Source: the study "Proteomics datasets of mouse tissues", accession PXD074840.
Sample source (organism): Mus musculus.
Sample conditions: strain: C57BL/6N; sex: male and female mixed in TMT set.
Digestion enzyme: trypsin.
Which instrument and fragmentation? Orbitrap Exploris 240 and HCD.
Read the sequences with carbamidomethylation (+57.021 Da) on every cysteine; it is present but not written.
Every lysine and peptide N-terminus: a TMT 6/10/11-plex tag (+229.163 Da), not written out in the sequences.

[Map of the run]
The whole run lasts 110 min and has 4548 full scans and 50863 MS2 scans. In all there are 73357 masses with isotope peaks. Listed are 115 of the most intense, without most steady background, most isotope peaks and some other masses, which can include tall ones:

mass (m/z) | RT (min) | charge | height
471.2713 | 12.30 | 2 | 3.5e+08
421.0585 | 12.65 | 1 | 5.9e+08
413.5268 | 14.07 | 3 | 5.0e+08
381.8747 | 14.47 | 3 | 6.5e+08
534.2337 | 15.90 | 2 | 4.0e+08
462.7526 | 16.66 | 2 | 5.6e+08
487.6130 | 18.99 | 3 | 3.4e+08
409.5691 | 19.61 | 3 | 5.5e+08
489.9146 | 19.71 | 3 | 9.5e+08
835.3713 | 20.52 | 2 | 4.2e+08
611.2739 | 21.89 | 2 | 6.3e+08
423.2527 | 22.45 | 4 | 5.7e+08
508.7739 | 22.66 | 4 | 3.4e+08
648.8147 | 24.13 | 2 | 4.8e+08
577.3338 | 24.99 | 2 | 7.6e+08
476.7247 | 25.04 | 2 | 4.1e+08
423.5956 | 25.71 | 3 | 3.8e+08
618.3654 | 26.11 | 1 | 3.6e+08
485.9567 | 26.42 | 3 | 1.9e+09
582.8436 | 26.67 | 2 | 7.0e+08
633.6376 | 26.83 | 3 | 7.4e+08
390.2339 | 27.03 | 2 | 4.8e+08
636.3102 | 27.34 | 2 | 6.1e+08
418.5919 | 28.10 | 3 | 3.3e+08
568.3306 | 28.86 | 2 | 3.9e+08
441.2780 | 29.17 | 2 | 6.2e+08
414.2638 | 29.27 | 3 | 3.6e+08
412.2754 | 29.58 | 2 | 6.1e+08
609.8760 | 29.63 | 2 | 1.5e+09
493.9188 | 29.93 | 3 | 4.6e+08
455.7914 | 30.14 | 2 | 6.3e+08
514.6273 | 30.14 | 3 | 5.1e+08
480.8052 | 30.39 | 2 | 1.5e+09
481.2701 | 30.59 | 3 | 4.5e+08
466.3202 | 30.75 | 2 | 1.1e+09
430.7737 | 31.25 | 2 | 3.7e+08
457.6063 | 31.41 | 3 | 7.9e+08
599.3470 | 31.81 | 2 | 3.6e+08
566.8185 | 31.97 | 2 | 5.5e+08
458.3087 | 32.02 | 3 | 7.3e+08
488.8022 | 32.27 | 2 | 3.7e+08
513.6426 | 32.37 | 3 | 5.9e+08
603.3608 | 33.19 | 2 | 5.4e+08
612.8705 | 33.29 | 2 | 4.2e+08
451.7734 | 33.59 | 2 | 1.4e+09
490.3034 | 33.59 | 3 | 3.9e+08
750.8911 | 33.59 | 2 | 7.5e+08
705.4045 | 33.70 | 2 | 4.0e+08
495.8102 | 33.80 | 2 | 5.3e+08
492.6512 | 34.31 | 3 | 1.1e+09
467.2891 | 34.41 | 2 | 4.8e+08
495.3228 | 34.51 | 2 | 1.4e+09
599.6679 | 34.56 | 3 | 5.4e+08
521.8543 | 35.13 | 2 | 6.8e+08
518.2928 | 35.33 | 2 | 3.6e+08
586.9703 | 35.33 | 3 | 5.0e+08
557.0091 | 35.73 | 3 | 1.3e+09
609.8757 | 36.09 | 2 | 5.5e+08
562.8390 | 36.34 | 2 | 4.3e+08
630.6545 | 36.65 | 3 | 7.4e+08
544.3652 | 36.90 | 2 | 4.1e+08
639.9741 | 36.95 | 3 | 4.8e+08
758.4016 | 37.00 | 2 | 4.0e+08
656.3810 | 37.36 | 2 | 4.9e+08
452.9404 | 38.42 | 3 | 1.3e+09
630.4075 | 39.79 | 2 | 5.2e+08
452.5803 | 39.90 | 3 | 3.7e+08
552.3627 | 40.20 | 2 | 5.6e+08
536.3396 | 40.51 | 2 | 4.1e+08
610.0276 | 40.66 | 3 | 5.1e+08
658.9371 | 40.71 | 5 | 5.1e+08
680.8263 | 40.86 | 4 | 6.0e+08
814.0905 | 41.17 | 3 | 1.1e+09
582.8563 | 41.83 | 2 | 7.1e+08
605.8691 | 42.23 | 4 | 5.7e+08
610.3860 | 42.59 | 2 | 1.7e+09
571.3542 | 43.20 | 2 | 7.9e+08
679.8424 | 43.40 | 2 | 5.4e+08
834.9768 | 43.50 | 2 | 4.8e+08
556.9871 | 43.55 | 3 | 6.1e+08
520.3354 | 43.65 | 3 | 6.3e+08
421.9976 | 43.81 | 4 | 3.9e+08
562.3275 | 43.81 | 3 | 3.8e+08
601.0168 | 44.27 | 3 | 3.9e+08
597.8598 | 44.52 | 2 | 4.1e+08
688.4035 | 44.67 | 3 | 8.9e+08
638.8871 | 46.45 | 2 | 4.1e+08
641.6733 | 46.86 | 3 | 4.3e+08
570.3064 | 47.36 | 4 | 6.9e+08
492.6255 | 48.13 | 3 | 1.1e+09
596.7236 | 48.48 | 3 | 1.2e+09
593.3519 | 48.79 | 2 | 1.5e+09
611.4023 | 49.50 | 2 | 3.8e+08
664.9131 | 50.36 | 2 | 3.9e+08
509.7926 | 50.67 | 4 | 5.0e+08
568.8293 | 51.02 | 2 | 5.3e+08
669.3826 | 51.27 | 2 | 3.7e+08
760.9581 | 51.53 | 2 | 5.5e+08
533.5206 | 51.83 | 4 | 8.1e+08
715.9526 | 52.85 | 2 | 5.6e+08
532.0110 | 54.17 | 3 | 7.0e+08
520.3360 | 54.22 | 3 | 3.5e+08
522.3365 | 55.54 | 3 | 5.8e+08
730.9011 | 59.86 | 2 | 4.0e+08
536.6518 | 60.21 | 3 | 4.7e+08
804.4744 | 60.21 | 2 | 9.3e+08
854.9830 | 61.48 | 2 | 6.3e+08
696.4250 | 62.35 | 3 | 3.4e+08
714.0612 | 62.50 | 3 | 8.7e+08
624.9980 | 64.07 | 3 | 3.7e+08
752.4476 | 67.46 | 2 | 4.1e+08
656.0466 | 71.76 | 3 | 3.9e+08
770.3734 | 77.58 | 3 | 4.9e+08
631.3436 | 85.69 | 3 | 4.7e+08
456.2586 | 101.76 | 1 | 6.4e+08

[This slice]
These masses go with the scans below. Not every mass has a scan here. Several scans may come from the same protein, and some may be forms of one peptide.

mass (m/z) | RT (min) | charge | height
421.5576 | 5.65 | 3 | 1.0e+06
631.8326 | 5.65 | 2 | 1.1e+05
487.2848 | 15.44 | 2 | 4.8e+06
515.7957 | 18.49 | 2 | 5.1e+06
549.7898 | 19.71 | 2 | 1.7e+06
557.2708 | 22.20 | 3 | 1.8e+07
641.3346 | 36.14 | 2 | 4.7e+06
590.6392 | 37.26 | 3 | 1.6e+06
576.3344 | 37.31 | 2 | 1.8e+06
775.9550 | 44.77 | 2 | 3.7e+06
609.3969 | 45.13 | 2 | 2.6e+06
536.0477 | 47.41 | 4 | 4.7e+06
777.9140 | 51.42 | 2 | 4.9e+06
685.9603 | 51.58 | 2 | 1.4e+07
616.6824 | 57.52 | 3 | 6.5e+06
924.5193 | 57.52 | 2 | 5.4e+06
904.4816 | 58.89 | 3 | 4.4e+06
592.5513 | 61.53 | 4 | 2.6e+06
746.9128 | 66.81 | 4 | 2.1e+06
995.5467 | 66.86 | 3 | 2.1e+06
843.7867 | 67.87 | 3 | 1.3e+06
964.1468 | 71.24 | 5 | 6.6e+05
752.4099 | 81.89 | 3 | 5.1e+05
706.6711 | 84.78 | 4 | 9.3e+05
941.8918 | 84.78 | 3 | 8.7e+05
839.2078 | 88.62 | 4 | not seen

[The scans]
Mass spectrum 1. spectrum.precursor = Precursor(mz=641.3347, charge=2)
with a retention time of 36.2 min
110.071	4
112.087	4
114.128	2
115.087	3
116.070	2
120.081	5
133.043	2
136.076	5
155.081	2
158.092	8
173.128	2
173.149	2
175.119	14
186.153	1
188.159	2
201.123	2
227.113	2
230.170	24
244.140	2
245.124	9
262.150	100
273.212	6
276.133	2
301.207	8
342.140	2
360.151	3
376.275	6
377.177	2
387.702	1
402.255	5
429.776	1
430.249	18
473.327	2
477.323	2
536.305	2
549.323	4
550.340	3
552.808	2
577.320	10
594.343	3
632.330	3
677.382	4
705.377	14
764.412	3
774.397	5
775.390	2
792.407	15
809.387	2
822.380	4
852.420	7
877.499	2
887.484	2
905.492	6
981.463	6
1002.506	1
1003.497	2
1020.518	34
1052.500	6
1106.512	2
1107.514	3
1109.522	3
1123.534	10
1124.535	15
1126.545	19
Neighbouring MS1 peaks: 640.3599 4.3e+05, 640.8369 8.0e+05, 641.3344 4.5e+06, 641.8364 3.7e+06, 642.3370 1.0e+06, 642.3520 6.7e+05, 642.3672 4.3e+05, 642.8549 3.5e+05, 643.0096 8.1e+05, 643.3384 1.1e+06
Assignments: 175.119 y_1+ +R, 262.150 y_2+ +S, 377.177 y_3+ +D, 852.420 y_7+, 981.463 y_8+ +E, 301.207 b_1+ +A, 430.249 b_2+ +E, 577.320 b_3+ +F, 705.377 b_4+ +Q, 792.407 b_5+ +S, 905.492 b_6+ +L, 1020.518 b_7+ +D, 158.092 y_1-NH3+, 244.140 y_2-H2O+, 245.124 y_2-NH3+, 360.151 y_3-NH3+, 774.397 b_5-H2O+, 887.484 b_6-H2O+, 1002.506 b_7-H2O+, 1003.497 b_7-NH3+, 273.212 a_1+, 402.255 a_2+, 549.323 a_3+, 677.382 a_4+, 764.412 a_5+, 877.499 a_6+, 632.330 parent-H2O++, 173.128 internal SL-CO, 201.123 internal SL, 276.133 internal FQ, 112.087 Imm-R-NH3, 120.081 Imm-F, 230.170 cleaved tag
Potential peptides:
1. AEFQSLDSR: confident
Protein: C-type lectin domain family 10 member A (Clec10a, P49300)

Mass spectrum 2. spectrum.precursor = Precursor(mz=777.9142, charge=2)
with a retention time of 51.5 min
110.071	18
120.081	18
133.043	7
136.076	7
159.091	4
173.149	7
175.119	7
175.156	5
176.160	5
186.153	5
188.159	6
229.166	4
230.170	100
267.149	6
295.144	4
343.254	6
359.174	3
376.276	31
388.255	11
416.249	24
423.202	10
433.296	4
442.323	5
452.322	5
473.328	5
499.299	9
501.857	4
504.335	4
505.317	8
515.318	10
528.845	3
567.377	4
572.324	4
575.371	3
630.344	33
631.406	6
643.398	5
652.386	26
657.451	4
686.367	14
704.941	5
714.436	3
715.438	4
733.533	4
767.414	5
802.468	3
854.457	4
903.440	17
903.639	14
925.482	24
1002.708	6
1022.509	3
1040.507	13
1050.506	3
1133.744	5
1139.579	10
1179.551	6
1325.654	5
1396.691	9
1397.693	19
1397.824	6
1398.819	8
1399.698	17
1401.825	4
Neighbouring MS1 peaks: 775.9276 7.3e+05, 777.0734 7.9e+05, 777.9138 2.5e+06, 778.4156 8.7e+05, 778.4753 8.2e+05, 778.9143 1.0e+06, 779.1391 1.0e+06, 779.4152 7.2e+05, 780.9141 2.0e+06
Assignments: 376.276 y_1+ +K, 505.317 y_2+ +E, 652.386 y_3+ +F, 767.414 y_4+ +D, 925.482 y_6+ +GT, 1040.507 y_7+ +D, 1139.579 y_8+ +V, 416.249 b_1+ +W, 515.318 b_2+ +V, 630.344 b_3+ +D, 903.440 b_6+ +GTD, 1050.506 b_7+ +F, 1179.551 b_8+ +E, 388.255 a_1+, 1022.509 a_7+, 120.081 Imm-F, 159.091 Imm-W, 230.170 cleaved tag
Potential peptides:
1. WVDGTDFEK: confident
Protein: C-type lectin domain family 10 member A (Clec10a, P49300)

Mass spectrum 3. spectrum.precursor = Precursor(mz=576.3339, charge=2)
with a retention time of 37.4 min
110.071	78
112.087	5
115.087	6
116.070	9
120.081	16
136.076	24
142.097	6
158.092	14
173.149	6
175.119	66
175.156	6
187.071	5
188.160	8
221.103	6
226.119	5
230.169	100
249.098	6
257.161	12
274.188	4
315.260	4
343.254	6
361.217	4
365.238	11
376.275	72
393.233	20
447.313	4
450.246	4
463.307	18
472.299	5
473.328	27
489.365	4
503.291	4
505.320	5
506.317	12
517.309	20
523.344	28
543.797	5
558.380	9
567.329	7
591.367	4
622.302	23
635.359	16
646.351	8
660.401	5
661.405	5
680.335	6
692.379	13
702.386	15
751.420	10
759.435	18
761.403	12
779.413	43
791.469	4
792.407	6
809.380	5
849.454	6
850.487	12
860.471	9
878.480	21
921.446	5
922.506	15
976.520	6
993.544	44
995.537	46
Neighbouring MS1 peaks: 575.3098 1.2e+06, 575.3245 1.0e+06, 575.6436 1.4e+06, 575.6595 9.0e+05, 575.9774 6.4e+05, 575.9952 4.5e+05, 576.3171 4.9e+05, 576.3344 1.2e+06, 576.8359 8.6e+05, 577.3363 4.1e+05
Assignments: 175.119 y_1+ +R, 274.188 y_2+ +V, 517.309 y_5+ +GSV, 646.351 y_6+ +E, 759.435 y_7+ +L, 393.233 b_1+ +Y, 506.317 b_2+ +L, 635.359 b_3+ +E, 692.379 b_4+ +G, 779.413 b_5+ +S, 878.480 b_6+ +V, 158.092 y_1-NH3+, 257.161 y_2-NH3+, 761.403 b_5-H2O+, 860.471 b_6-H2O+, 365.238 a_1+, 751.420 a_5+, 850.487 a_6+, 567.329 parent-H2O++, 112.087 Imm-R-NH3, 136.076 Imm-Y, 230.169 cleaved tag
Potential peptides:
1. YLEGSVVR: confident
Protein: Sushi domain-containing protein 2 (Susd2, Q9DBX3)

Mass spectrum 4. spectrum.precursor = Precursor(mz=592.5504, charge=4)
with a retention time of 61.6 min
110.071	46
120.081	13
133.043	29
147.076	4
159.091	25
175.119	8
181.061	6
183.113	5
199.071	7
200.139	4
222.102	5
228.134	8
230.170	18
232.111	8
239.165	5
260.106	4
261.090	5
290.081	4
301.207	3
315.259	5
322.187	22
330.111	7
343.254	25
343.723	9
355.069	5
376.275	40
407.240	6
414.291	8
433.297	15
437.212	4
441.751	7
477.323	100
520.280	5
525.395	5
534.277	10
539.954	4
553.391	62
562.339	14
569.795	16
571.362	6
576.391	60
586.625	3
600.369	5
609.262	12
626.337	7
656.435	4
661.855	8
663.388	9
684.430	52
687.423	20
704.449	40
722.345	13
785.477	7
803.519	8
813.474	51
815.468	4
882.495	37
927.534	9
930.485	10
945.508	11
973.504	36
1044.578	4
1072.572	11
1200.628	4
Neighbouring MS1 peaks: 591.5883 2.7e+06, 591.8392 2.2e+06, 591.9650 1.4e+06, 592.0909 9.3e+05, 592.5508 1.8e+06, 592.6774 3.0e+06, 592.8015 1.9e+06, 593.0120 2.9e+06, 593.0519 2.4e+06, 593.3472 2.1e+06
Assignments: 175.119 y_1+ +R, 322.187 y_2+ +F, 437.212 y_3+ +D, 609.262 y_5+ +GD, 722.345 y_6+ +L, 301.207 b_1+ +A, 414.291 b_2+ +L, 600.369 b_3+ +W, 930.485 b_6+ +TND, 534.277 b_7++ +H, 569.795 b_8++ +A, 626.337 b_9++ +L, 661.855 b_10++ +A, 110.071 Imm-H, 120.081 Imm-F, 159.091 Imm-W, 230.170 cleaved tag
Potential peptides:
1. ALWTNDHALAWHLGDDFR: confident
Protein: Sushi domain-containing protein 2 (Susd2, Q9DBX3)
Likely also present: LPLMECVQVTK/3 at m/z 592.68, with 376.275 y_1+, 477.323 y_2+, 553.391 b_3+, 576.391 y_3+, 684.430 b_4+, 704.449 y_4+, 803.519 y_5+, 813.474 b_5+, 973.504 b_6+, 1072.572 b_7+, 1200.628 b_8+

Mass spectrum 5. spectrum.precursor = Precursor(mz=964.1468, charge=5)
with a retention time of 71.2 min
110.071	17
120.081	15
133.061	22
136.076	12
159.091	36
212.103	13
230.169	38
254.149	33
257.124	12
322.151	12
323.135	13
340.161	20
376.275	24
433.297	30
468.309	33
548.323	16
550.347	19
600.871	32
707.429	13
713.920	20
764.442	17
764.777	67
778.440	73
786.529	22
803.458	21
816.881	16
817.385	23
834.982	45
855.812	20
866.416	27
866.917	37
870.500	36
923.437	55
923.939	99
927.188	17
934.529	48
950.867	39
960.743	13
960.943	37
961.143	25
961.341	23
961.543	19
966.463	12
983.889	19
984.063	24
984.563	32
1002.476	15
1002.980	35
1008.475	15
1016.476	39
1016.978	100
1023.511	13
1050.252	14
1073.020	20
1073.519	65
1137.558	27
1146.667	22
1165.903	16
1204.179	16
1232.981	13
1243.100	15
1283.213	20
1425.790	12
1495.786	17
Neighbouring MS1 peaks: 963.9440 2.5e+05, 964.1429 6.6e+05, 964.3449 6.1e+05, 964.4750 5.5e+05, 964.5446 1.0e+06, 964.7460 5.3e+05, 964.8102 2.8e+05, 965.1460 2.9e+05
Assignments: 376.275 y_1+ +K, 468.309 y_4++ +AMK, 707.429 y_13+++, 1146.667 y_15++ +GD, 764.777 y_15+++, 1204.179 y_16++ +N[Deamidated], 1283.213 y_18++ +SA, 855.812 y_18+++, 927.188 y_20+++ +TI, 1425.790 y_21++ +A, 950.867 y_21+++, 983.889 y_22+++ +V, 1050.252 y_24+++ +AQ, 550.347 b_6++, 600.871 b_7++ +T, 713.920 b_9++ +PE, 778.440 b_10++ +E, 834.982 b_11++ +I, 870.500 b_12++ +A, 934.529 b_13++ +Q, 984.063 b_14++ +V, 960.743 parent-NH3^5, 230.169 cleaved tag, 960.943 parent-NH3^5 isotope, 961.143 parent-NH3^5 2nd isotope, 961.341 parent-NH3^5 3rd isotope, 984.563 b_14++ isotope
Potential peptides:
1. QSKPVTTPEEIAQVATISAN[Deamidated]GDKDIGNIISDAMKK: probable
Protein: 60 kDa heat shock protein, mitochondrial (Hspd1, P63038)

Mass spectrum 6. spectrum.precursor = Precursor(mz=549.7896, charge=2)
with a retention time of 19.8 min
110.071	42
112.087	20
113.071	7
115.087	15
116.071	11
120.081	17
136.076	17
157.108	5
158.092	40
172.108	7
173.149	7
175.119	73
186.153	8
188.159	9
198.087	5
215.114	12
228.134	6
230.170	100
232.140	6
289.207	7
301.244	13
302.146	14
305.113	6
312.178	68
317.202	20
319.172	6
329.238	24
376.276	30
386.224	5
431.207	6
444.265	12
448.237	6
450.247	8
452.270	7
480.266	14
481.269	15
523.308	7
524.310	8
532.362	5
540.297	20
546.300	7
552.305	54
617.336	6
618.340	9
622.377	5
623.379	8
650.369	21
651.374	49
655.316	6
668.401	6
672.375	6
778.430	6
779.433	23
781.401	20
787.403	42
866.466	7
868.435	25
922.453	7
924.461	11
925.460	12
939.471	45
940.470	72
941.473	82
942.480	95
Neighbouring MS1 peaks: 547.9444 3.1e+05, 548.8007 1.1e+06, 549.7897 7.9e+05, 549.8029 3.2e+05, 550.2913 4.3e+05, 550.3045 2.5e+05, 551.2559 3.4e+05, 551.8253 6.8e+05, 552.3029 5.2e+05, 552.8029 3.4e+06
Assignments: 175.119 y_1+ +R, 312.178 y_2+ +H, 655.316 y_5+ +VED, 329.238 b_1+ +V, 444.265 b_2+ +D, 672.375 b_4+ +VE, 787.403 b_5+ +D, 924.461 b_6+ +H, 157.108 y_1-H2O+, 158.092 y_1-NH3+, 301.244 a_1+, 110.071 Imm-H, 112.087 Imm-R-NH3, 230.170 cleaved tag, 925.460 b_6+ isotope
Potential peptides:
1. VDVEDHR: confident
Protein: C-type lectin domain family 10 member A (Clec10a, P49300)

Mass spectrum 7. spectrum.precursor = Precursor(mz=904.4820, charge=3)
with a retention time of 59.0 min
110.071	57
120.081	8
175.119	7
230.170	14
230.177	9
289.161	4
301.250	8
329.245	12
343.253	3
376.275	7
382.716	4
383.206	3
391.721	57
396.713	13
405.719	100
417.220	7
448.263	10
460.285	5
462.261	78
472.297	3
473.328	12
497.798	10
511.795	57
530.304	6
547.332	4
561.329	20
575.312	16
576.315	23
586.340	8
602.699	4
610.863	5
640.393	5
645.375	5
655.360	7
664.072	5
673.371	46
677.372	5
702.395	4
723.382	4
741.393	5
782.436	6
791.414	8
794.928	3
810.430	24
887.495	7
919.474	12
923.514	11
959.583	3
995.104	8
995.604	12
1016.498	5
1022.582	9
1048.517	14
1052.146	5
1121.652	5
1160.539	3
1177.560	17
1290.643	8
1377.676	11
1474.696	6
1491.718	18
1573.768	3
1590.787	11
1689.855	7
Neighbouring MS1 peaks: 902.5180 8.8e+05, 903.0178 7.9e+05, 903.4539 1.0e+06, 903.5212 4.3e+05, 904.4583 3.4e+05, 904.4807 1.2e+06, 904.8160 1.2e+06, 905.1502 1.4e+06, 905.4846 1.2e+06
Assignments: 175.119 y_1+ +R, 289.161 y_2+ +N, 417.220 y_3+ +Q, 530.304 y_4+ +L, 677.372 y_5+ +F, 791.414 y_6+ +N, 919.474 y_7+ +Q, 1048.517 y_8+ +E, 1177.560 y_9+ +E, 1290.643 y_10+ +L, 1377.676 y_11+ +S, 1491.718 y_12+ +N, 1590.787 y_13+ +V, 1689.855 y_14+ +V, 343.253 b_1+ +L, 472.297 b_2+ +E, 586.340 b_3+ +N, 673.371 b_4+ +S, 810.430 b_5+ +H, 405.719 b_5++, 923.514 b_6+ +L, 462.261 b_6++, 1022.582 b_7+ +V, 511.795 b_7++, 1121.652 b_8+ +V, 561.329 b_8++, 610.863 b_9++ +V, 1160.539 y_9-NH3+, 1474.696 y_12-NH3+, 1573.768 y_13-NH3+, 655.360 b_4-H2O+, 396.713 b_5-H2O++, 702.395 b_11-H2O++, 645.375 a_4+, 782.436 a_5+, 110.071 Imm-H, 120.081 Imm-F, 230.170 cleaved tag
Potential peptides:
1. LENSHLVVVNSLEEQNFLQNR: confident
Protein: C-type lectin domain family 10 member A (Clec10a, P49300)

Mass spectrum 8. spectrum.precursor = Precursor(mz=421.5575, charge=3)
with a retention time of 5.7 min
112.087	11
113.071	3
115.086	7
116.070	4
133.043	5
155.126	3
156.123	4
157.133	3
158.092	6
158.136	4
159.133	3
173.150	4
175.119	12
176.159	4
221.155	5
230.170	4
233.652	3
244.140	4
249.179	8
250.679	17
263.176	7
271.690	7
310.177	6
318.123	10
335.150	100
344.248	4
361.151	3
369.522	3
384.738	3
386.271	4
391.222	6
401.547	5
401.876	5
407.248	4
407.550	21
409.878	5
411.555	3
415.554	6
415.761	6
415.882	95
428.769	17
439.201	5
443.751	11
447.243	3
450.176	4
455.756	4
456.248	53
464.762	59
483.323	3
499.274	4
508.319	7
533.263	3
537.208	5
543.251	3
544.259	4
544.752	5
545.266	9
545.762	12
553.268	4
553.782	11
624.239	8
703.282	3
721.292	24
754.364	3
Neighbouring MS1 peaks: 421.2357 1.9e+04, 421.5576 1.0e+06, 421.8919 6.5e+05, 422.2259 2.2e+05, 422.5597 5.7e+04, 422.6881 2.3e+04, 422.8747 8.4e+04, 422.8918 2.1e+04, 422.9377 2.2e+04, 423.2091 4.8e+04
Assignments: 175.119 y_1+ +R, 335.150 y_2+ +C, 450.176 y_3+ +D, 537.208 y_4+ +S, 624.239 y_5+ +S, 721.292 y_6+ +P, 361.151 y_6++, 439.201 y_7++ +R, 386.271 b_1+ +R, 271.690 b_2++ +R, 407.248 b_5++ +PSS, 464.762 b_6++ +D, 158.092 y_1-NH3+, 318.123 y_2-NH3+, 703.282 y_6-H2O+, 263.176 b_2-NH3++, 455.756 b_6-H2O++, 456.248 b_6-NH3++, 415.554 parent-H2O+++, 415.882 parent-NH3+++, 112.087 Imm-R-NH3, 133.043 Imm-C(cam), 230.170 cleaved tag
Potential peptides:
1. RRPSSDCR: confident
Protein: Sushi domain-containing protein 2 (Susd2, Q9DBX3)

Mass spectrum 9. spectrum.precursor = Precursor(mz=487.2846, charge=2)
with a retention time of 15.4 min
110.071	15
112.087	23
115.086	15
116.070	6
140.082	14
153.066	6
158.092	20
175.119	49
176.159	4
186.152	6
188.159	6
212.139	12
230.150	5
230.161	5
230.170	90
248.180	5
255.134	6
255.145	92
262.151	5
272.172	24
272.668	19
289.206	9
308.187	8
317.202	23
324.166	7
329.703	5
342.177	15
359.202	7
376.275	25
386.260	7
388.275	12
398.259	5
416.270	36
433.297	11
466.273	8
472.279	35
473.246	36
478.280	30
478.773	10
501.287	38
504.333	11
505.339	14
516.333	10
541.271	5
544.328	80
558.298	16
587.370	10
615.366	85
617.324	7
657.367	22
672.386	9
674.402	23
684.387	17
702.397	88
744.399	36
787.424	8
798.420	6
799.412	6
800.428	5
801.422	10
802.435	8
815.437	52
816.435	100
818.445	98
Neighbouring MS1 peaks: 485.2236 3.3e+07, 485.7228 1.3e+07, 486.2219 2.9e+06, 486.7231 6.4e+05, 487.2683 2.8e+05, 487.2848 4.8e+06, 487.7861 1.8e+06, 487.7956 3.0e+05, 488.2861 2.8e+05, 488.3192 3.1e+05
Assignments: 175.119 y_1+ +R, 272.172 y_2+ +P, 359.202 y_3+ +S, 558.298 y_5+ +QA, 657.367 y_6+ +V, 317.202 b_1+ +S, 416.270 b_2+ +V, 544.328 b_3+ +Q, 615.366 b_4+ +A, 702.397 b_5+ +S, 158.092 y_1-NH3+, 255.145 y_2-NH3+, 342.177 y_3-NH3+, 541.271 y_5-NH3+, 398.259 b_2-H2O+, 684.387 b_5-H2O+, 289.206 a_1+, 388.275 a_2+, 516.333 a_3+, 587.370 a_4+, 674.402 a_5+, 478.280 parent-H2O++, 478.773 parent-NH3++, 112.087 Imm-R-NH3, 230.170 cleaved tag
Potential peptides:
1. SVQASPR: confident
Protein: Sushi domain-containing protein 2 (Susd2, Q9DBX3)

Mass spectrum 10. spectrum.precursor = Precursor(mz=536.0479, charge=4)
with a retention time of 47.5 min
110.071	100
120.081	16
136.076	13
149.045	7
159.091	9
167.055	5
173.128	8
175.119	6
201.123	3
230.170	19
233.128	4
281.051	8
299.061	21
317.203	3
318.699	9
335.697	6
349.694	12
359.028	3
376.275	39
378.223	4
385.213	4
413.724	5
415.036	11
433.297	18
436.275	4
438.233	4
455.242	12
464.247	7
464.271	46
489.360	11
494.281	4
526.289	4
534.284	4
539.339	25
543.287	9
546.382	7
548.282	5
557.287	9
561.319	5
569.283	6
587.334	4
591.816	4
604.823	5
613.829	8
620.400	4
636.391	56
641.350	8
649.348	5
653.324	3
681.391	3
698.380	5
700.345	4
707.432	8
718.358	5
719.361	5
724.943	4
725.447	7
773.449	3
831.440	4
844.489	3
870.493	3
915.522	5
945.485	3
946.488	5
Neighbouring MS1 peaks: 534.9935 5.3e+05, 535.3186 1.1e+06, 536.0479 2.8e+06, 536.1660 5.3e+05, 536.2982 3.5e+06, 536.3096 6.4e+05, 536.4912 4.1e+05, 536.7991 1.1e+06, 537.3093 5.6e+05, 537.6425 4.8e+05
Assignments: 376.275 y_1+ +K, 539.339 y_2+ +Y, 636.391 y_3+ +P, 318.699 y_3++, 773.449 y_4+ +H, 844.489 y_5+ +A, 915.522 y_6+ +A, 317.203 b_1+ +S, 464.271 b_2+ +F, 561.319 b_3+ +P, 698.380 b_4+ +H, 349.694 b_4++, 385.213 b_5++ +A, 413.724 b_6++ +G, 464.247 b_7++ +T, 557.287 b_8++ +W, 613.829 b_9++ +L, 649.348 b_10++ +A, 455.242 b_7-H2O++, 548.282 b_8-H2O++, 604.823 b_9-H2O++, 436.275 a_2+, 110.071 Imm-H, 120.081 Imm-F, 136.076 Imm-Y, 159.091 Imm-W, 230.170 cleaved tag
Potential peptides:
1. SFPHAGTWLAAHPYK: confident
Protein: Sushi domain-containing protein 2 (Susd2, Q9DBX3)

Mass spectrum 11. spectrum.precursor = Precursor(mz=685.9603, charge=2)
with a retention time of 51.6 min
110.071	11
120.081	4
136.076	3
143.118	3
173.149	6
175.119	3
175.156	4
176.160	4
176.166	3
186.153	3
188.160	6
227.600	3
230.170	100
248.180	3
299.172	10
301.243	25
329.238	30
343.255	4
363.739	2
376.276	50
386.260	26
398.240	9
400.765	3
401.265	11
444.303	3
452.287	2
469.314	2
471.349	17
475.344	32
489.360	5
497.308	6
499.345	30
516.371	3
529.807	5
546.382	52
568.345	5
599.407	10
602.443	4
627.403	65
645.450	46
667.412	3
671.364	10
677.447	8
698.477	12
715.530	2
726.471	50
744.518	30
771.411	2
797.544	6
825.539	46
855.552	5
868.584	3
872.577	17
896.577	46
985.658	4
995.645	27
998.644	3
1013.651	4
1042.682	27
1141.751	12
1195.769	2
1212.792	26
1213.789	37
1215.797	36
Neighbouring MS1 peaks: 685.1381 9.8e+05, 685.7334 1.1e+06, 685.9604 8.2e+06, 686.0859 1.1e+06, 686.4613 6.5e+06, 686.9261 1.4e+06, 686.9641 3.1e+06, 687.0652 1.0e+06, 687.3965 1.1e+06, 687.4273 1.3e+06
Assignments: 376.276 y_1+ +K, 475.344 y_2+ +V, 546.382 y_3+ +A, 645.450 y_4+ +V, 744.518 y_5+ +V, 872.577 y_6+ +Q, 985.658 y_7+ +L, 1042.682 y_8+ +G, 329.238 b_1+ +V, 386.260 b_2+ +G, 499.345 b_3+ +L, 627.403 b_4+ +Q, 726.471 b_5+ +V, 825.539 b_6+ +V, 896.577 b_7+ +A, 995.645 b_8+ +V, 855.552 y_6-NH3+, 301.243 a_1+, 471.349 a_3+, 599.407 a_4+, 698.477 a_5+, 797.544 a_6+, 868.584 a_7+, 677.447 parent-NH3++, 299.172 internal GLQ, 398.240 internal GLQV, 230.170 cleaved tag
Potential peptides:
1. VGLQVVAVK: confident
Protein: 60 kDa heat shock protein, mitochondrial (Hspd1, P63038)

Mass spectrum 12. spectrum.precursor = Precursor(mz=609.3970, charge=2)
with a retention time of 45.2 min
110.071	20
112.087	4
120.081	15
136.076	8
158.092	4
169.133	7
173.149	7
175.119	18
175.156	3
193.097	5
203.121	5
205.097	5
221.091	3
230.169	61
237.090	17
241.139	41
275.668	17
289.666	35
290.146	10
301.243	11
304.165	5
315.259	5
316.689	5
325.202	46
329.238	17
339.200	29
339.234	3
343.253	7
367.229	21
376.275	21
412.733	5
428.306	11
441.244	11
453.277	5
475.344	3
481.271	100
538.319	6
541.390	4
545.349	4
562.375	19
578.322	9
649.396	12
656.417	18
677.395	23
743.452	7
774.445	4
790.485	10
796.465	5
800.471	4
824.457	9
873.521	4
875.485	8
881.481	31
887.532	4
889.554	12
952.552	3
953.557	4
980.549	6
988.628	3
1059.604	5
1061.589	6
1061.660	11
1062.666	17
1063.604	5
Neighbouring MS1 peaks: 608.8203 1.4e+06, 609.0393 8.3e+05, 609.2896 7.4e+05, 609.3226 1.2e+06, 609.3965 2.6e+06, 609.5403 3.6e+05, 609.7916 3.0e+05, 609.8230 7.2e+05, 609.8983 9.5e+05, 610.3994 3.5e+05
Assignments: 376.275 y_1+ +K, 475.344 y_2+ +V, 562.375 y_3+ +S, 790.485 y_5+ +LD, 889.554 y_6+ +V, 329.238 b_1+ +V, 428.306 b_2+ +V, 541.390 b_3+ +L, 656.417 b_4+ +D, 743.452 b_5+ +S, 545.349 y_3-NH3+, 301.243 a_1+, 230.169 cleaved tag
Potential peptides:
1. VVLDSVK: confident
Protein: Tubulin-specific chaperone A (Tbca, P48428)
Likely also present: HNPVFGVMS/2 at m/z 608.82, with 237.090 y_2+, 481.271 b_2+, 578.322 b_3+, 677.395 b_4+, 824.457 b_5+, 881.481 b_6+, 980.549 b_7+

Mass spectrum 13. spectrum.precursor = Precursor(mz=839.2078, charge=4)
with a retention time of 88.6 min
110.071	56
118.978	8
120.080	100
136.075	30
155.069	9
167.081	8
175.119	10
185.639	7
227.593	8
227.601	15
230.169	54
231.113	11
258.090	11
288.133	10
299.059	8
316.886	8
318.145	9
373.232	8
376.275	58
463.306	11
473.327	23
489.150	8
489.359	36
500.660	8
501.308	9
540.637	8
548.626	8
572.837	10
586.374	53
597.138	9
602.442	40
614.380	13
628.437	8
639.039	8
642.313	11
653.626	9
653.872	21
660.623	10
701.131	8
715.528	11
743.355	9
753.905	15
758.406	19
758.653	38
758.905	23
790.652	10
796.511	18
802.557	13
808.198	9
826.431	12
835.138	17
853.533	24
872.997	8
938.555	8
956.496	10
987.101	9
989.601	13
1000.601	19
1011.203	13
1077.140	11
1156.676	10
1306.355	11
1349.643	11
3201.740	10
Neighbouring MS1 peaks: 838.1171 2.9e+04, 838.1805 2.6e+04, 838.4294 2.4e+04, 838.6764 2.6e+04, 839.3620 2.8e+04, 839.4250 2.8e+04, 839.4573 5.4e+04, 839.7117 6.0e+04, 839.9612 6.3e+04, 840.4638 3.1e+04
Assignments: -
Potential peptides: unidentified

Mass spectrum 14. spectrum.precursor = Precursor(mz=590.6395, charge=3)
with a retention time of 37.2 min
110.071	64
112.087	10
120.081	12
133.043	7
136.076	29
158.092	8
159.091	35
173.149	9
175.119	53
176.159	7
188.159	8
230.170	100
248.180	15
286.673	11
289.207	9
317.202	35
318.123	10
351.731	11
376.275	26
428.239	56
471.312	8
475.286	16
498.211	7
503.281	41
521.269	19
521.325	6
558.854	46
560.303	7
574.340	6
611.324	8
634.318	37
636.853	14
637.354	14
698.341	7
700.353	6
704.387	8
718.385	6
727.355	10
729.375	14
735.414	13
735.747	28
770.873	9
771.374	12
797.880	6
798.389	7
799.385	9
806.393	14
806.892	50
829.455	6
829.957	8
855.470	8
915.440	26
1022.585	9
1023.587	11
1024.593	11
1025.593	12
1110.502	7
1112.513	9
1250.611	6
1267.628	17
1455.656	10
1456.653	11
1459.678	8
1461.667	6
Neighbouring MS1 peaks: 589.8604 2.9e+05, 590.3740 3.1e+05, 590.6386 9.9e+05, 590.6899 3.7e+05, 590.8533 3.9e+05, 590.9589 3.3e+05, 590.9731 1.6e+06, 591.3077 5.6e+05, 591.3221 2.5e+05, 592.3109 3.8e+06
Assignments: 175.119 y_1+ +R, 498.211 y_3+ +YC, 855.470 y_4+ +K, 428.239 y_4++, 521.269 y_6++ +AD, 1267.628 y_8+ +PE, 634.318 y_8++, 727.355 y_9++ +W, 317.202 b_1+ +S, 503.281 b_2+ +W, 729.375 b_4+ +PE, 915.440 b_6+ +AD, 636.853 b_7++ +K, 718.385 b_8++ +Y, 158.092 y_1-NH3+, 318.123 y_2-NH3+, 1250.611 y_8-NH3+, 289.207 a_1+, 475.286 a_2+, 521.325 internal KY, 112.087 Imm-R-NH3, 133.043 Imm-C(cam), 136.076 Imm-Y, 159.091 Imm-W, 230.170 cleaved tag, 637.354 b_7++ isotope
Potential peptides:
1. SWPEADKYCR: confident
Protein: C-type lectin domain family 10 member A (Clec10a, P49300)

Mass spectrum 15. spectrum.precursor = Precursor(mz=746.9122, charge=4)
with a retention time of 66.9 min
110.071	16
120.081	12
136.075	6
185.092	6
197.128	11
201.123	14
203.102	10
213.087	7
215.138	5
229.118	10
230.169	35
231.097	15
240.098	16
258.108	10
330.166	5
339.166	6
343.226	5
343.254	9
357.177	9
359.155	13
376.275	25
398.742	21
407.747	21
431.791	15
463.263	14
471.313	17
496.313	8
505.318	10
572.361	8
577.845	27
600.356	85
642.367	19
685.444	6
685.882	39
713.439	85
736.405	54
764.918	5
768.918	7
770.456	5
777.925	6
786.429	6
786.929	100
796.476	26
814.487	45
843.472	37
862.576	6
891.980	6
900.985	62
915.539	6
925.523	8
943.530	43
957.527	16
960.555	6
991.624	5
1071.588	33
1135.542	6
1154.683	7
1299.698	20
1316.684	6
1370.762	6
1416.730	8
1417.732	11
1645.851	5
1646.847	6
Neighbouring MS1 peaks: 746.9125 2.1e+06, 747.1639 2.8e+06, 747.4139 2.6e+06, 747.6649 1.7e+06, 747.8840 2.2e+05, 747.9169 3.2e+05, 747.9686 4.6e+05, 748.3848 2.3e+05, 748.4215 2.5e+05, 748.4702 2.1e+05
Assignments: 376.275 y_1+ +K, 505.318 y_2+ +E, 862.576 y_3+ +K, 431.791 y_3++, 991.624 y_4+ +E, 496.313 y_4++, 1154.683 y_5+ +Y, 577.845 y_5++, 642.367 y_6++ +E, 1370.762 y_7+ +S, 685.882 y_7++, 736.405 y_8++ +T, 786.929 y_9++ +T, 843.472 y_10++ +I, 900.985 y_11++ +D, 957.527 y_12++ +L, 343.254 b_1+ +I, 471.313 b_2+ +Q, 600.356 b_3+ +E, 713.439 b_4+ +I, 814.487 b_5+ +T, 943.530 b_6+ +E, 1071.588 b_7+ +Q, 1299.698 b_9+ +LD, 777.925 y_9-H2O++, 891.980 y_11-H2O++, 796.476 b_5-H2O+, 925.523 b_6-H2O+, 572.361 a_3+, 685.444 a_4+, 915.539 a_6+, 185.092 internal TT-H2O, 197.128 internal IT-H2O, 201.123 internal LD-CO, 203.102 internal TT, 213.087 internal TE-H2O, 215.138 internal IT, 229.118 internal LD, 231.097 internal TE, 240.098 internal QE-H2O, 258.108 internal QE, 330.166 internal DIT, 357.177 internal QLD, 359.155 internal TEQ, 136.075 Imm-Y, 230.169 cleaved tag
Potential peptides:
1. IQEITEQLDITTSEYEKEK: confident
Protein: 60 kDa heat shock protein, mitochondrial (Hspd1, P63038)

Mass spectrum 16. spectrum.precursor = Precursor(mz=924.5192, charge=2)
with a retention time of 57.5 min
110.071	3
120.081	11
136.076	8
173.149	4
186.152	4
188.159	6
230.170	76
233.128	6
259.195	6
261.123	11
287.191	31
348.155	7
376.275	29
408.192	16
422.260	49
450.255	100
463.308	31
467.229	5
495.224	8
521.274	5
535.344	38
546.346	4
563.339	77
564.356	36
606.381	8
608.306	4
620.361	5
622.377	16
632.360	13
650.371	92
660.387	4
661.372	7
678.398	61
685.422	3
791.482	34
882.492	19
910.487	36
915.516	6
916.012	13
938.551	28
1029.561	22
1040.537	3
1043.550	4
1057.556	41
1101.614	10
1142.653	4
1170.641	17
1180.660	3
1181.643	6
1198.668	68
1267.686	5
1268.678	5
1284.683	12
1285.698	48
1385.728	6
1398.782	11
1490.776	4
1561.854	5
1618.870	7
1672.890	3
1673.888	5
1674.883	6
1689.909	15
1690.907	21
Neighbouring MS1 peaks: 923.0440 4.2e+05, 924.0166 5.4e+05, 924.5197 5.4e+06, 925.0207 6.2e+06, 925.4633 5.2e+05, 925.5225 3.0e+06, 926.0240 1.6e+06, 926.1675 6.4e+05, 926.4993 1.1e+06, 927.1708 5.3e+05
Assignments: 376.275 y_1+ +K, 463.308 y_2+ +S, 564.356 y_3+ +T, 678.398 y_4+ +N, 791.482 y_5+ +I, 938.551 y_6+ +F, 1101.614 y_7+ +Y, 1198.668 y_8+ +P, 1285.698 y_9+ +S, 1398.782 y_10+ +I, 1561.854 y_11+ +Y, 287.191 b_1+ +G, 450.255 b_2+ +Y, 563.339 b_3+ +I, 650.371 b_4+ +S, 910.487 b_6+ +PY, 1057.556 b_7+ +F, 1170.641 b_8+ +I, 1284.683 b_9+ +N, 1385.728 b_10+ +T, 546.346 y_3-H2O+, 660.387 y_4-H2O+, 661.372 y_4-NH3+, 1180.660 y_8-H2O+, 1181.643 y_8-NH3+, 1267.686 y_9-H2O+, 1268.678 y_9-NH3+, 632.360 b_4-H2O+, 259.195 a_1+, 422.260 a_2+, 535.344 a_3+, 622.377 a_4+, 882.492 a_6+, 1029.561 a_7+, 915.516 parent-H2O++, 916.012 parent-NH3++, 233.128 internal PY-CO, 261.123 internal PY, 348.155 internal SPY, 408.192 internal PYF, 495.224 internal SPYF, 521.274 internal PYFI, 120.081 Imm-F, 136.076 Imm-Y, 230.170 cleaved tag
Potential peptides:
1. GYISPYFINTSK: confident
Protein: 60 kDa heat shock protein, mitochondrial (Hspd1, P63038)

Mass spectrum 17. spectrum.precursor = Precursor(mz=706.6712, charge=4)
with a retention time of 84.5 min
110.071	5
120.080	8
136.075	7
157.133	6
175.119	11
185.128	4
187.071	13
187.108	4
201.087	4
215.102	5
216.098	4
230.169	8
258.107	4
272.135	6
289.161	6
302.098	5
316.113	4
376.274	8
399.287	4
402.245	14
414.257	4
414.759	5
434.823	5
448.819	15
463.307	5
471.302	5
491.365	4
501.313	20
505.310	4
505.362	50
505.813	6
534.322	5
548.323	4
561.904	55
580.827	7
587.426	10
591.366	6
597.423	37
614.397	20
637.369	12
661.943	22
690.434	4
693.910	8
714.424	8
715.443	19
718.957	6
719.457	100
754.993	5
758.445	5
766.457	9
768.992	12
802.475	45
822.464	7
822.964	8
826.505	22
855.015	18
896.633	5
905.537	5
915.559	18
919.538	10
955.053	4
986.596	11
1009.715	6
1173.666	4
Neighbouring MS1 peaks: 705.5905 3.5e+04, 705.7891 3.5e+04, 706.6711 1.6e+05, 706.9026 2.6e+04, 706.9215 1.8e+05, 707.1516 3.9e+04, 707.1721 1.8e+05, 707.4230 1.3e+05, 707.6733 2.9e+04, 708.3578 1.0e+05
Assignments: 175.119 y_1+ +R, 289.161 y_2+ +N, 402.245 y_3+ +L, 501.313 y_4+ +V, 614.397 y_5+ +L, 715.443 y_6+ +T, 802.475 y_7+ +S, 915.559 y_8+ +L, 986.596 y_9+ +A, 587.426 b_1+ +K, 399.287 b_3++ +PL, 896.633 b_4+ +V, 448.819 b_4++, 1009.715 b_5+ +I, 505.362 b_5++, 561.904 b_6++ +I, 597.423 b_7++ +A, 661.943 b_8++ +E, 719.457 b_9++ +D, 768.992 b_10++ +V, 826.505 b_11++ +D, 855.015 b_12++ +G, 919.538 b_13++ +E, 955.053 b_14++ +A, 272.135 y_2-NH3+, 157.133 internal IA-CO, 185.128 internal IA, 187.071 internal GE, 187.108 internal DV-CO, 201.087 internal AE, 215.102 internal DV, 258.107 internal GEA, 302.098 internal DGE, 316.113 internal AED, 230.169 cleaved tag
Potential peptides:
1. KPLVIIAEDVDGEALSTLVLNR: confident
Protein: 60 kDa heat shock protein, mitochondrial (Hspd1, P63038)

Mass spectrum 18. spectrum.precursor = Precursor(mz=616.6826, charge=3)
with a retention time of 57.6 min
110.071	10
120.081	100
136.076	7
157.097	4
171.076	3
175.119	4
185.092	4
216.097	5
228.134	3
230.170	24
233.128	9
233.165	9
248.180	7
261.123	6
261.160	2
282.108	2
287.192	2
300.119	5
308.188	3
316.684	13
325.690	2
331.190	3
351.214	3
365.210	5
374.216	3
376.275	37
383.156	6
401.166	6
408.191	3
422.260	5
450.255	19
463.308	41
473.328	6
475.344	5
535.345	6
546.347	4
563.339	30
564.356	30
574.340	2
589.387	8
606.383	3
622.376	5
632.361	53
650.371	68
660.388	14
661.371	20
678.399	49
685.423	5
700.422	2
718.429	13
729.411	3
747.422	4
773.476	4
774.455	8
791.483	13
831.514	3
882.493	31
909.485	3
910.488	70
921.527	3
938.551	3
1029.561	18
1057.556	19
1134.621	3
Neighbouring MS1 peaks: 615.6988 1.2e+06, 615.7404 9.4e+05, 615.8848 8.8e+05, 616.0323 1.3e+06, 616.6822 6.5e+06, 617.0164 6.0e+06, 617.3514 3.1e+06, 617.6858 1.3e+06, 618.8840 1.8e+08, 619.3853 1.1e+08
The same neutral mass as scan 16, at another charge and at about the same time. Recurring here: scan 16's b_6+, b_7+, y_1+, y_2+, y_3+, y_4+, y_5+ and y_6+.
Assignments: 376.275 y_1+ +K, 463.308 y_2+ +S, 564.356 y_3+ +T, 678.399 y_4+ +N, 791.483 y_5+ +I, 938.551 y_6+ +F, 287.192 b_1+ +G, 450.255 b_2+ +Y, 563.339 b_3+ +I, 650.371 b_4+ +S, 747.422 b_5+ +P, 910.488 b_6+ +Y, 1057.556 b_7+ +F, 546.347 y_3-H2O+, 660.388 y_4-H2O+, 661.371 y_4-NH3+, 331.190 y_4-NH3++, 773.476 y_5-H2O+, 774.455 y_5-NH3+, 921.527 y_6-NH3+, 632.361 b_4-H2O+, 729.411 b_5-H2O+, 422.260 a_2+, 535.345 a_3+, 622.376 a_4+, 882.493 a_6+, 1029.561 a_7+, 157.097 internal SP-CO, 185.092 internal SP, 216.097 internal NT, 228.134 internal IN, 233.128 internal PY-CO, 233.165 internal FI-CO, 261.123 internal PY, 261.160 internal FI, 408.191 internal PYF, 120.081 Imm-F, 136.076 Imm-Y, 230.170 cleaved tag
Potential peptides:
1. GYISPYFINTSK: confident
Protein: 60 kDa heat shock protein, mitochondrial (Hspd1, P63038)

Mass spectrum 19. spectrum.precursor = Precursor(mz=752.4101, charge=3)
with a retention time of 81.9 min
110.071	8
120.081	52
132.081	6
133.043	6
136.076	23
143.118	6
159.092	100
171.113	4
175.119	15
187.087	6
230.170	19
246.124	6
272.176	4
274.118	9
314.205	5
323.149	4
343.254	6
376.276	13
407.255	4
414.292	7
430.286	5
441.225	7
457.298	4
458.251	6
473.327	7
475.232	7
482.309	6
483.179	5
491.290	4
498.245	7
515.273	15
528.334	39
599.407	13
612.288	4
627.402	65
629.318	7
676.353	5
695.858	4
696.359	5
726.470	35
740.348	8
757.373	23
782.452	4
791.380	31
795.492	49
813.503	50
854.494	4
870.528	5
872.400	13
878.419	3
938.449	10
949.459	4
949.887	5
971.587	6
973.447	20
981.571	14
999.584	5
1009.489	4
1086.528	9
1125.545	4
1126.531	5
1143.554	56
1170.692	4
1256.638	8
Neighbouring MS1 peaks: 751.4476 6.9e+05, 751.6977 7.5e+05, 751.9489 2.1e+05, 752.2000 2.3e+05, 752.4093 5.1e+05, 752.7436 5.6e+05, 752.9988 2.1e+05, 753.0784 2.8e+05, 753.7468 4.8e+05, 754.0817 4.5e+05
Assignments: 175.119 y_1+ +R, 458.251 y_3+ +PW, 515.273 y_4+ +G, 629.318 y_5+ +N, 757.373 y_6+ +Q, 872.400 y_7+ +D, 973.447 y_8+ +T, 1086.528 y_9+ +L, 1143.554 y_10+ +G, 1256.638 y_11+ +I, 343.254 b_1+ +L, 414.292 b_2+ +A, 528.334 b_3+ +N, 627.402 b_4+ +V, 726.470 b_5+ +V, 813.503 b_6+ +S, 999.584 b_7+ +W, 441.225 y_3-NH3+, 498.245 y_4-NH3+, 612.288 y_5-NH3+, 740.348 y_6-NH3+, 1125.545 y_10-H2O+, 1126.531 y_10-NH3+, 795.492 b_6-H2O+, 981.571 b_7-H2O+, 599.407 a_4+, 971.587 a_7+, 143.118 internal IG-CO, 171.113 internal IG, 246.124 internal SW-CO, 274.118 internal SW, 159.092 Imm-W, 230.170 cleaved tag
Potential peptides:
1. LANVVSWIGLTDQNGPWR: confident
Protein: C-type lectin domain family 10 member A (Clec10a, P49300)

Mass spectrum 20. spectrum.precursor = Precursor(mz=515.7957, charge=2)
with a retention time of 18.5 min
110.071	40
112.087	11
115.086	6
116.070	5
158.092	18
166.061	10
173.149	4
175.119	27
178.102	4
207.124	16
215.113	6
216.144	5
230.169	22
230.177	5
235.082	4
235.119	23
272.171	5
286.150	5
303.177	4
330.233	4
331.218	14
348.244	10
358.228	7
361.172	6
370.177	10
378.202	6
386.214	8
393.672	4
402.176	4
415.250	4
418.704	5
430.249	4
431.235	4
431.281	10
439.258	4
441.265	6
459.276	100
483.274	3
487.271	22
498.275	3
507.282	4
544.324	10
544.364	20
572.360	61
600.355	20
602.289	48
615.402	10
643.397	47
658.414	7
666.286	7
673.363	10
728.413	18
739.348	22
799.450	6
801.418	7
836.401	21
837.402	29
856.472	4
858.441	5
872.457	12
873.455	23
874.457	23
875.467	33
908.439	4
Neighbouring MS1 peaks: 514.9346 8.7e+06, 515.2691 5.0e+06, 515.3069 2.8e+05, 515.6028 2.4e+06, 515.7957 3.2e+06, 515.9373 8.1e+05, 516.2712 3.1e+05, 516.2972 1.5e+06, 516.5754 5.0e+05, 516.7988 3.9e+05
Assignments: 175.119 y_1+ +R, 303.177 y_3+ +AG, 431.235 y_4+ +Q, 544.324 y_5+ +L, 673.363 y_6+ +E, 358.228 b_1+ +Q, 487.271 b_2+ +E, 600.355 b_3+ +L, 728.413 b_4+ +Q, 799.450 b_5+ +A, 856.472 b_6+ +G, 158.092 y_1-NH3+, 215.113 y_2-NH3+, 286.150 y_3-NH3+, 330.233 a_1+, 459.276 a_2+, 572.360 a_3+, 507.282 parent-NH3++, 112.087 Imm-R-NH3, 230.169 cleaved tag
Potential peptides:
1. QELQAGR: confident
Protein: C-type lectin domain family 10 member A (Clec10a, P49300)

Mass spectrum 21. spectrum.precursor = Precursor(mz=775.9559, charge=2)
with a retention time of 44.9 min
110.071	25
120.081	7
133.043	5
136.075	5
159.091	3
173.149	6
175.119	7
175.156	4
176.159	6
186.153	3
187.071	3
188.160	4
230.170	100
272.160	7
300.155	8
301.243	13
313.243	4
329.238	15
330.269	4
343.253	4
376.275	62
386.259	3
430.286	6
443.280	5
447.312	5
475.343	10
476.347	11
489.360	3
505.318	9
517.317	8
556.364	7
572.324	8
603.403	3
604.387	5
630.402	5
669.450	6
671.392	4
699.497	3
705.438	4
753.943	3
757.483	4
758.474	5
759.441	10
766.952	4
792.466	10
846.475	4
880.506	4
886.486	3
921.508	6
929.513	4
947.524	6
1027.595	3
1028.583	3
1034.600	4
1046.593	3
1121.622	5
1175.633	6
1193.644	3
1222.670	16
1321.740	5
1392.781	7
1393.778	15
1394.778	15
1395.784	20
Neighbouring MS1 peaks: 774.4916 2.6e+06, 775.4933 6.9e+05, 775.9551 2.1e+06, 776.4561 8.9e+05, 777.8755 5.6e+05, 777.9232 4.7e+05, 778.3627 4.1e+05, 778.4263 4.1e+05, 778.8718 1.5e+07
Assignments: 376.275 y_1+ +K, 505.318 y_2+ +E, 604.387 y_3+ +V, 705.438 y_4+ +T, 792.466 y_5+ +S, 921.508 y_6+ +E, 1034.600 y_7+ +L, 1121.622 y_8+ +S, 1222.670 y_9+ +T, 329.238 b_1+ +V, 430.286 b_2+ +T, 517.317 b_3+ +S, 630.402 b_4+ +L, 759.441 b_5+ +E, 846.475 b_6+ +S, 947.524 b_7+ +T, 1046.593 b_8+ +V, 1175.633 b_9+ +E, 929.513 b_7-H2O+, 1028.583 b_8-H2O+, 301.243 a_1+, 766.952 parent-H2O++, 230.170 cleaved tag
Potential peptides:
1. VTSLESTVEK: confident
Protein: C-type lectin domain family 10 member A (Clec10a, P49300)

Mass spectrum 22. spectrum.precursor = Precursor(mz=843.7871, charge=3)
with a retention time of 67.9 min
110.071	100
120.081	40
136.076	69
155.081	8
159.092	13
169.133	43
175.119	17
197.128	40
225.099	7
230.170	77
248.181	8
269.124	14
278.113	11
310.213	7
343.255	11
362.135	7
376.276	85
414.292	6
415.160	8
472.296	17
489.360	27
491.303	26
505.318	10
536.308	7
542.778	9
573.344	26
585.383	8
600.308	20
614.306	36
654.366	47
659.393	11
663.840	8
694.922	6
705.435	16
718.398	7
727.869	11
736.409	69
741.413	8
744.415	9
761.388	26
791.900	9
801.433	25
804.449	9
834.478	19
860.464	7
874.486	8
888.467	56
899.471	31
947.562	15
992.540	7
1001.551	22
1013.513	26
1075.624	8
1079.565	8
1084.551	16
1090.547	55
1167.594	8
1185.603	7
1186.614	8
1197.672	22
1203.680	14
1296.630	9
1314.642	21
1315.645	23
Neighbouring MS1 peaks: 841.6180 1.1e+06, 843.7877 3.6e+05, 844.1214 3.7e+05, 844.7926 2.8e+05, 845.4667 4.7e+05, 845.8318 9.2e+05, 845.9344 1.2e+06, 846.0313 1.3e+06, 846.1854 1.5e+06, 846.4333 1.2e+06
Assignments: 376.276 y_1+ +K, 489.360 y_2+ +L, 705.435 y_4+ +TD, 834.478 y_5+ +E, 947.562 y_6+ +L, 1075.624 y_7+ +Q, 1203.680 y_8+ +Q, 761.388 b_5+, 1090.547 b_8+ +LTD, 614.306 b_9++ +H, 663.840 b_10++ +V, 727.869 b_11++ +Q, 791.900 b_12++ +Q, 110.071 Imm-H, 230.170 cleaved tag
Potential peptides:
1. TDLSDLTDHVQQLETDLK: confident
Protein: a variant or close relative of C-type lectin domain family 10 member A (Clec10a, P49300)

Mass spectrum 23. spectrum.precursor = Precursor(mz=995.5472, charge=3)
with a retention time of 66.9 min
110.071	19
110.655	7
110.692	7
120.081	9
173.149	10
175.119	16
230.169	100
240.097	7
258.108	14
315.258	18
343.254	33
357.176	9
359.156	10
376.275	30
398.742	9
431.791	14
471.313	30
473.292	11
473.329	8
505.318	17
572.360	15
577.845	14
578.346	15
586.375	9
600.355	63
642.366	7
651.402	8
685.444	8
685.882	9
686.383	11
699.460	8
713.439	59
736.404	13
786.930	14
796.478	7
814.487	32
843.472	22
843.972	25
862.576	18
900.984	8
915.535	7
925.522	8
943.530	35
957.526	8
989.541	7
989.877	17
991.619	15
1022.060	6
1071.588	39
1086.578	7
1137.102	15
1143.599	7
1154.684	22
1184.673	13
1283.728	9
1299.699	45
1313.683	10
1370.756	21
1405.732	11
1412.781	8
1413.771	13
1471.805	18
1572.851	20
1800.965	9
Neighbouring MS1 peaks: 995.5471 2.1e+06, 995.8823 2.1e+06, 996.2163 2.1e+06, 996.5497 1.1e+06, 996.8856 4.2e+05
Same neutral mass as scan 15, in a different charge state and at about the same time. The peaks in common include scan 15's y_6++, y_7+, y_7++, y_8++, y_9++, y_10++, y_11++ and y_12++.
Assignments: 376.275 y_1+ +K, 505.318 y_2+ +E, 862.576 y_3+ +K, 431.791 y_3++, 991.619 y_4+ +E, 1154.684 y_5+ +Y, 577.845 y_5++, 1283.728 y_6+ +E, 642.366 y_6++, 1370.756 y_7+ +S, 685.882 y_7++, 1471.805 y_8+ +T, 736.404 y_8++, 1572.851 y_9+ +T, 786.930 y_9++, 843.472 y_10++ +I, 1800.965 y_11+ +D, 900.984 y_11++, 957.526 y_12++ +L, 343.254 b_1+ +I, 471.313 b_2+ +Q, 600.355 b_3+ +E, 713.439 b_4+ +I, 814.487 b_5+ +T, 943.530 b_6+ +E, 1071.588 b_7+ +Q, 1184.673 b_8+ +L, 1299.699 b_9+ +D, 1412.781 b_10+ +I, 796.478 b_5-H2O+, 925.522 b_6-H2O+, 315.258 a_1+, 572.360 a_3+, 685.444 a_4+, 915.535 a_6+, 989.541 parent-H2O+++, 989.877 parent-NH3+++, 240.097 internal QE-H2O, 258.108 internal QE, 357.176 internal QLD, 359.156 internal TEQ, 230.169 cleaved tag, 578.346 y_5++ isotope, 686.383 y_7++ isotope, 843.972 y_10++ isotope
Potential peptides:
1. IQEITEQLDITTSEYEKEK: confident
Protein: 60 kDa heat shock protein, mitochondrial (Hspd1, P63038)

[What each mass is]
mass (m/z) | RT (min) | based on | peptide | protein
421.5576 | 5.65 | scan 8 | RRPSSDCR | Susd2
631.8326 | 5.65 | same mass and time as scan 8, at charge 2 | RRPSSDCR | Susd2
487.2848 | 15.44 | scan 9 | SVQASPR | Susd2
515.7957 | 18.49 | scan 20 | QELQAGR | Clec10a
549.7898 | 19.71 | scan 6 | VDVEDHR | Clec10a
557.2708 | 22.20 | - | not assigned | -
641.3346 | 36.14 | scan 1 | AEFQSLDSR | Clec10a
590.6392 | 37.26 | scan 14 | SWPEADKYCR | Clec10a
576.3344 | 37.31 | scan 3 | YLEGSVVR | Susd2
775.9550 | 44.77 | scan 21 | VTSLESTVEK | Clec10a
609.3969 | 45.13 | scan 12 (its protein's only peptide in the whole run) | VVLDSVK | Tbca (rests on one peptide)
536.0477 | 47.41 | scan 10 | SFPHAGTWLAAHPYK | Susd2
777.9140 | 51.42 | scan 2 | WVDGTDFEK | Clec10a
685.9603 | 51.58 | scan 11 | VGLQVVAVK | Hspd1
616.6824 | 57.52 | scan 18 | GYISPYFINTSK | Hspd1
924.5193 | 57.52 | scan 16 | GYISPYFINTSK | Hspd1
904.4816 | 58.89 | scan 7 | LENSHLVVVNSLEEQNFLQNR | Clec10a
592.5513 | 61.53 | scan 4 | ALWTNDHALAWHLGDDFR | Susd2
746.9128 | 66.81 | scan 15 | IQEITEQLDITTSEYEKEK | Hspd1
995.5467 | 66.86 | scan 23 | IQEITEQLDITTSEYEKEK | Hspd1
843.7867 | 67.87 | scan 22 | TDLSDLTDHVQQLETDLK | a variant or close relative of Clec10a
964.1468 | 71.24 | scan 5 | QSKPVTTPEEIAQVATISAN[Deamidated]GDKDIGNIISDAMKK | Hspd1
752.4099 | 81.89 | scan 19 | LANVVSWIGLTDQNGPWR | Clec10a
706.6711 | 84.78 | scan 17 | KPLVIIAEDVDGEALSTLVLNR | Hspd1
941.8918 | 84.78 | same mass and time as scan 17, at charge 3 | KPLVIIAEDVDGEALSTLVLNR | Hspd1
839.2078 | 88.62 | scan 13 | not assigned | -

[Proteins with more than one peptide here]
- Scans 1, 2, 6, 7, 14, 19, 20, 21 and 22: 9 peptides of C-type lectin domain family 10 member A (Clec10a, P49300) or of its close relatives.
- Scans 3, 4, 8, 9 and 10: 5 peptides of Sushi domain-containing protein 2 (Susd2, Q9DBX3). These scans cover residues 134-148, 262-279, 350-356, 429-436 and 738-745 of its 820 residues.
- Scans 5, 11, 15, 16, 17, 18 and 23: 5 peptides of 60 kDa heat shock protein, mitochondrial (Hspd1, P63038). These scans cover residues 158-192, 222-233, 269-290, 293-301 and 371-389 of its 573 residues.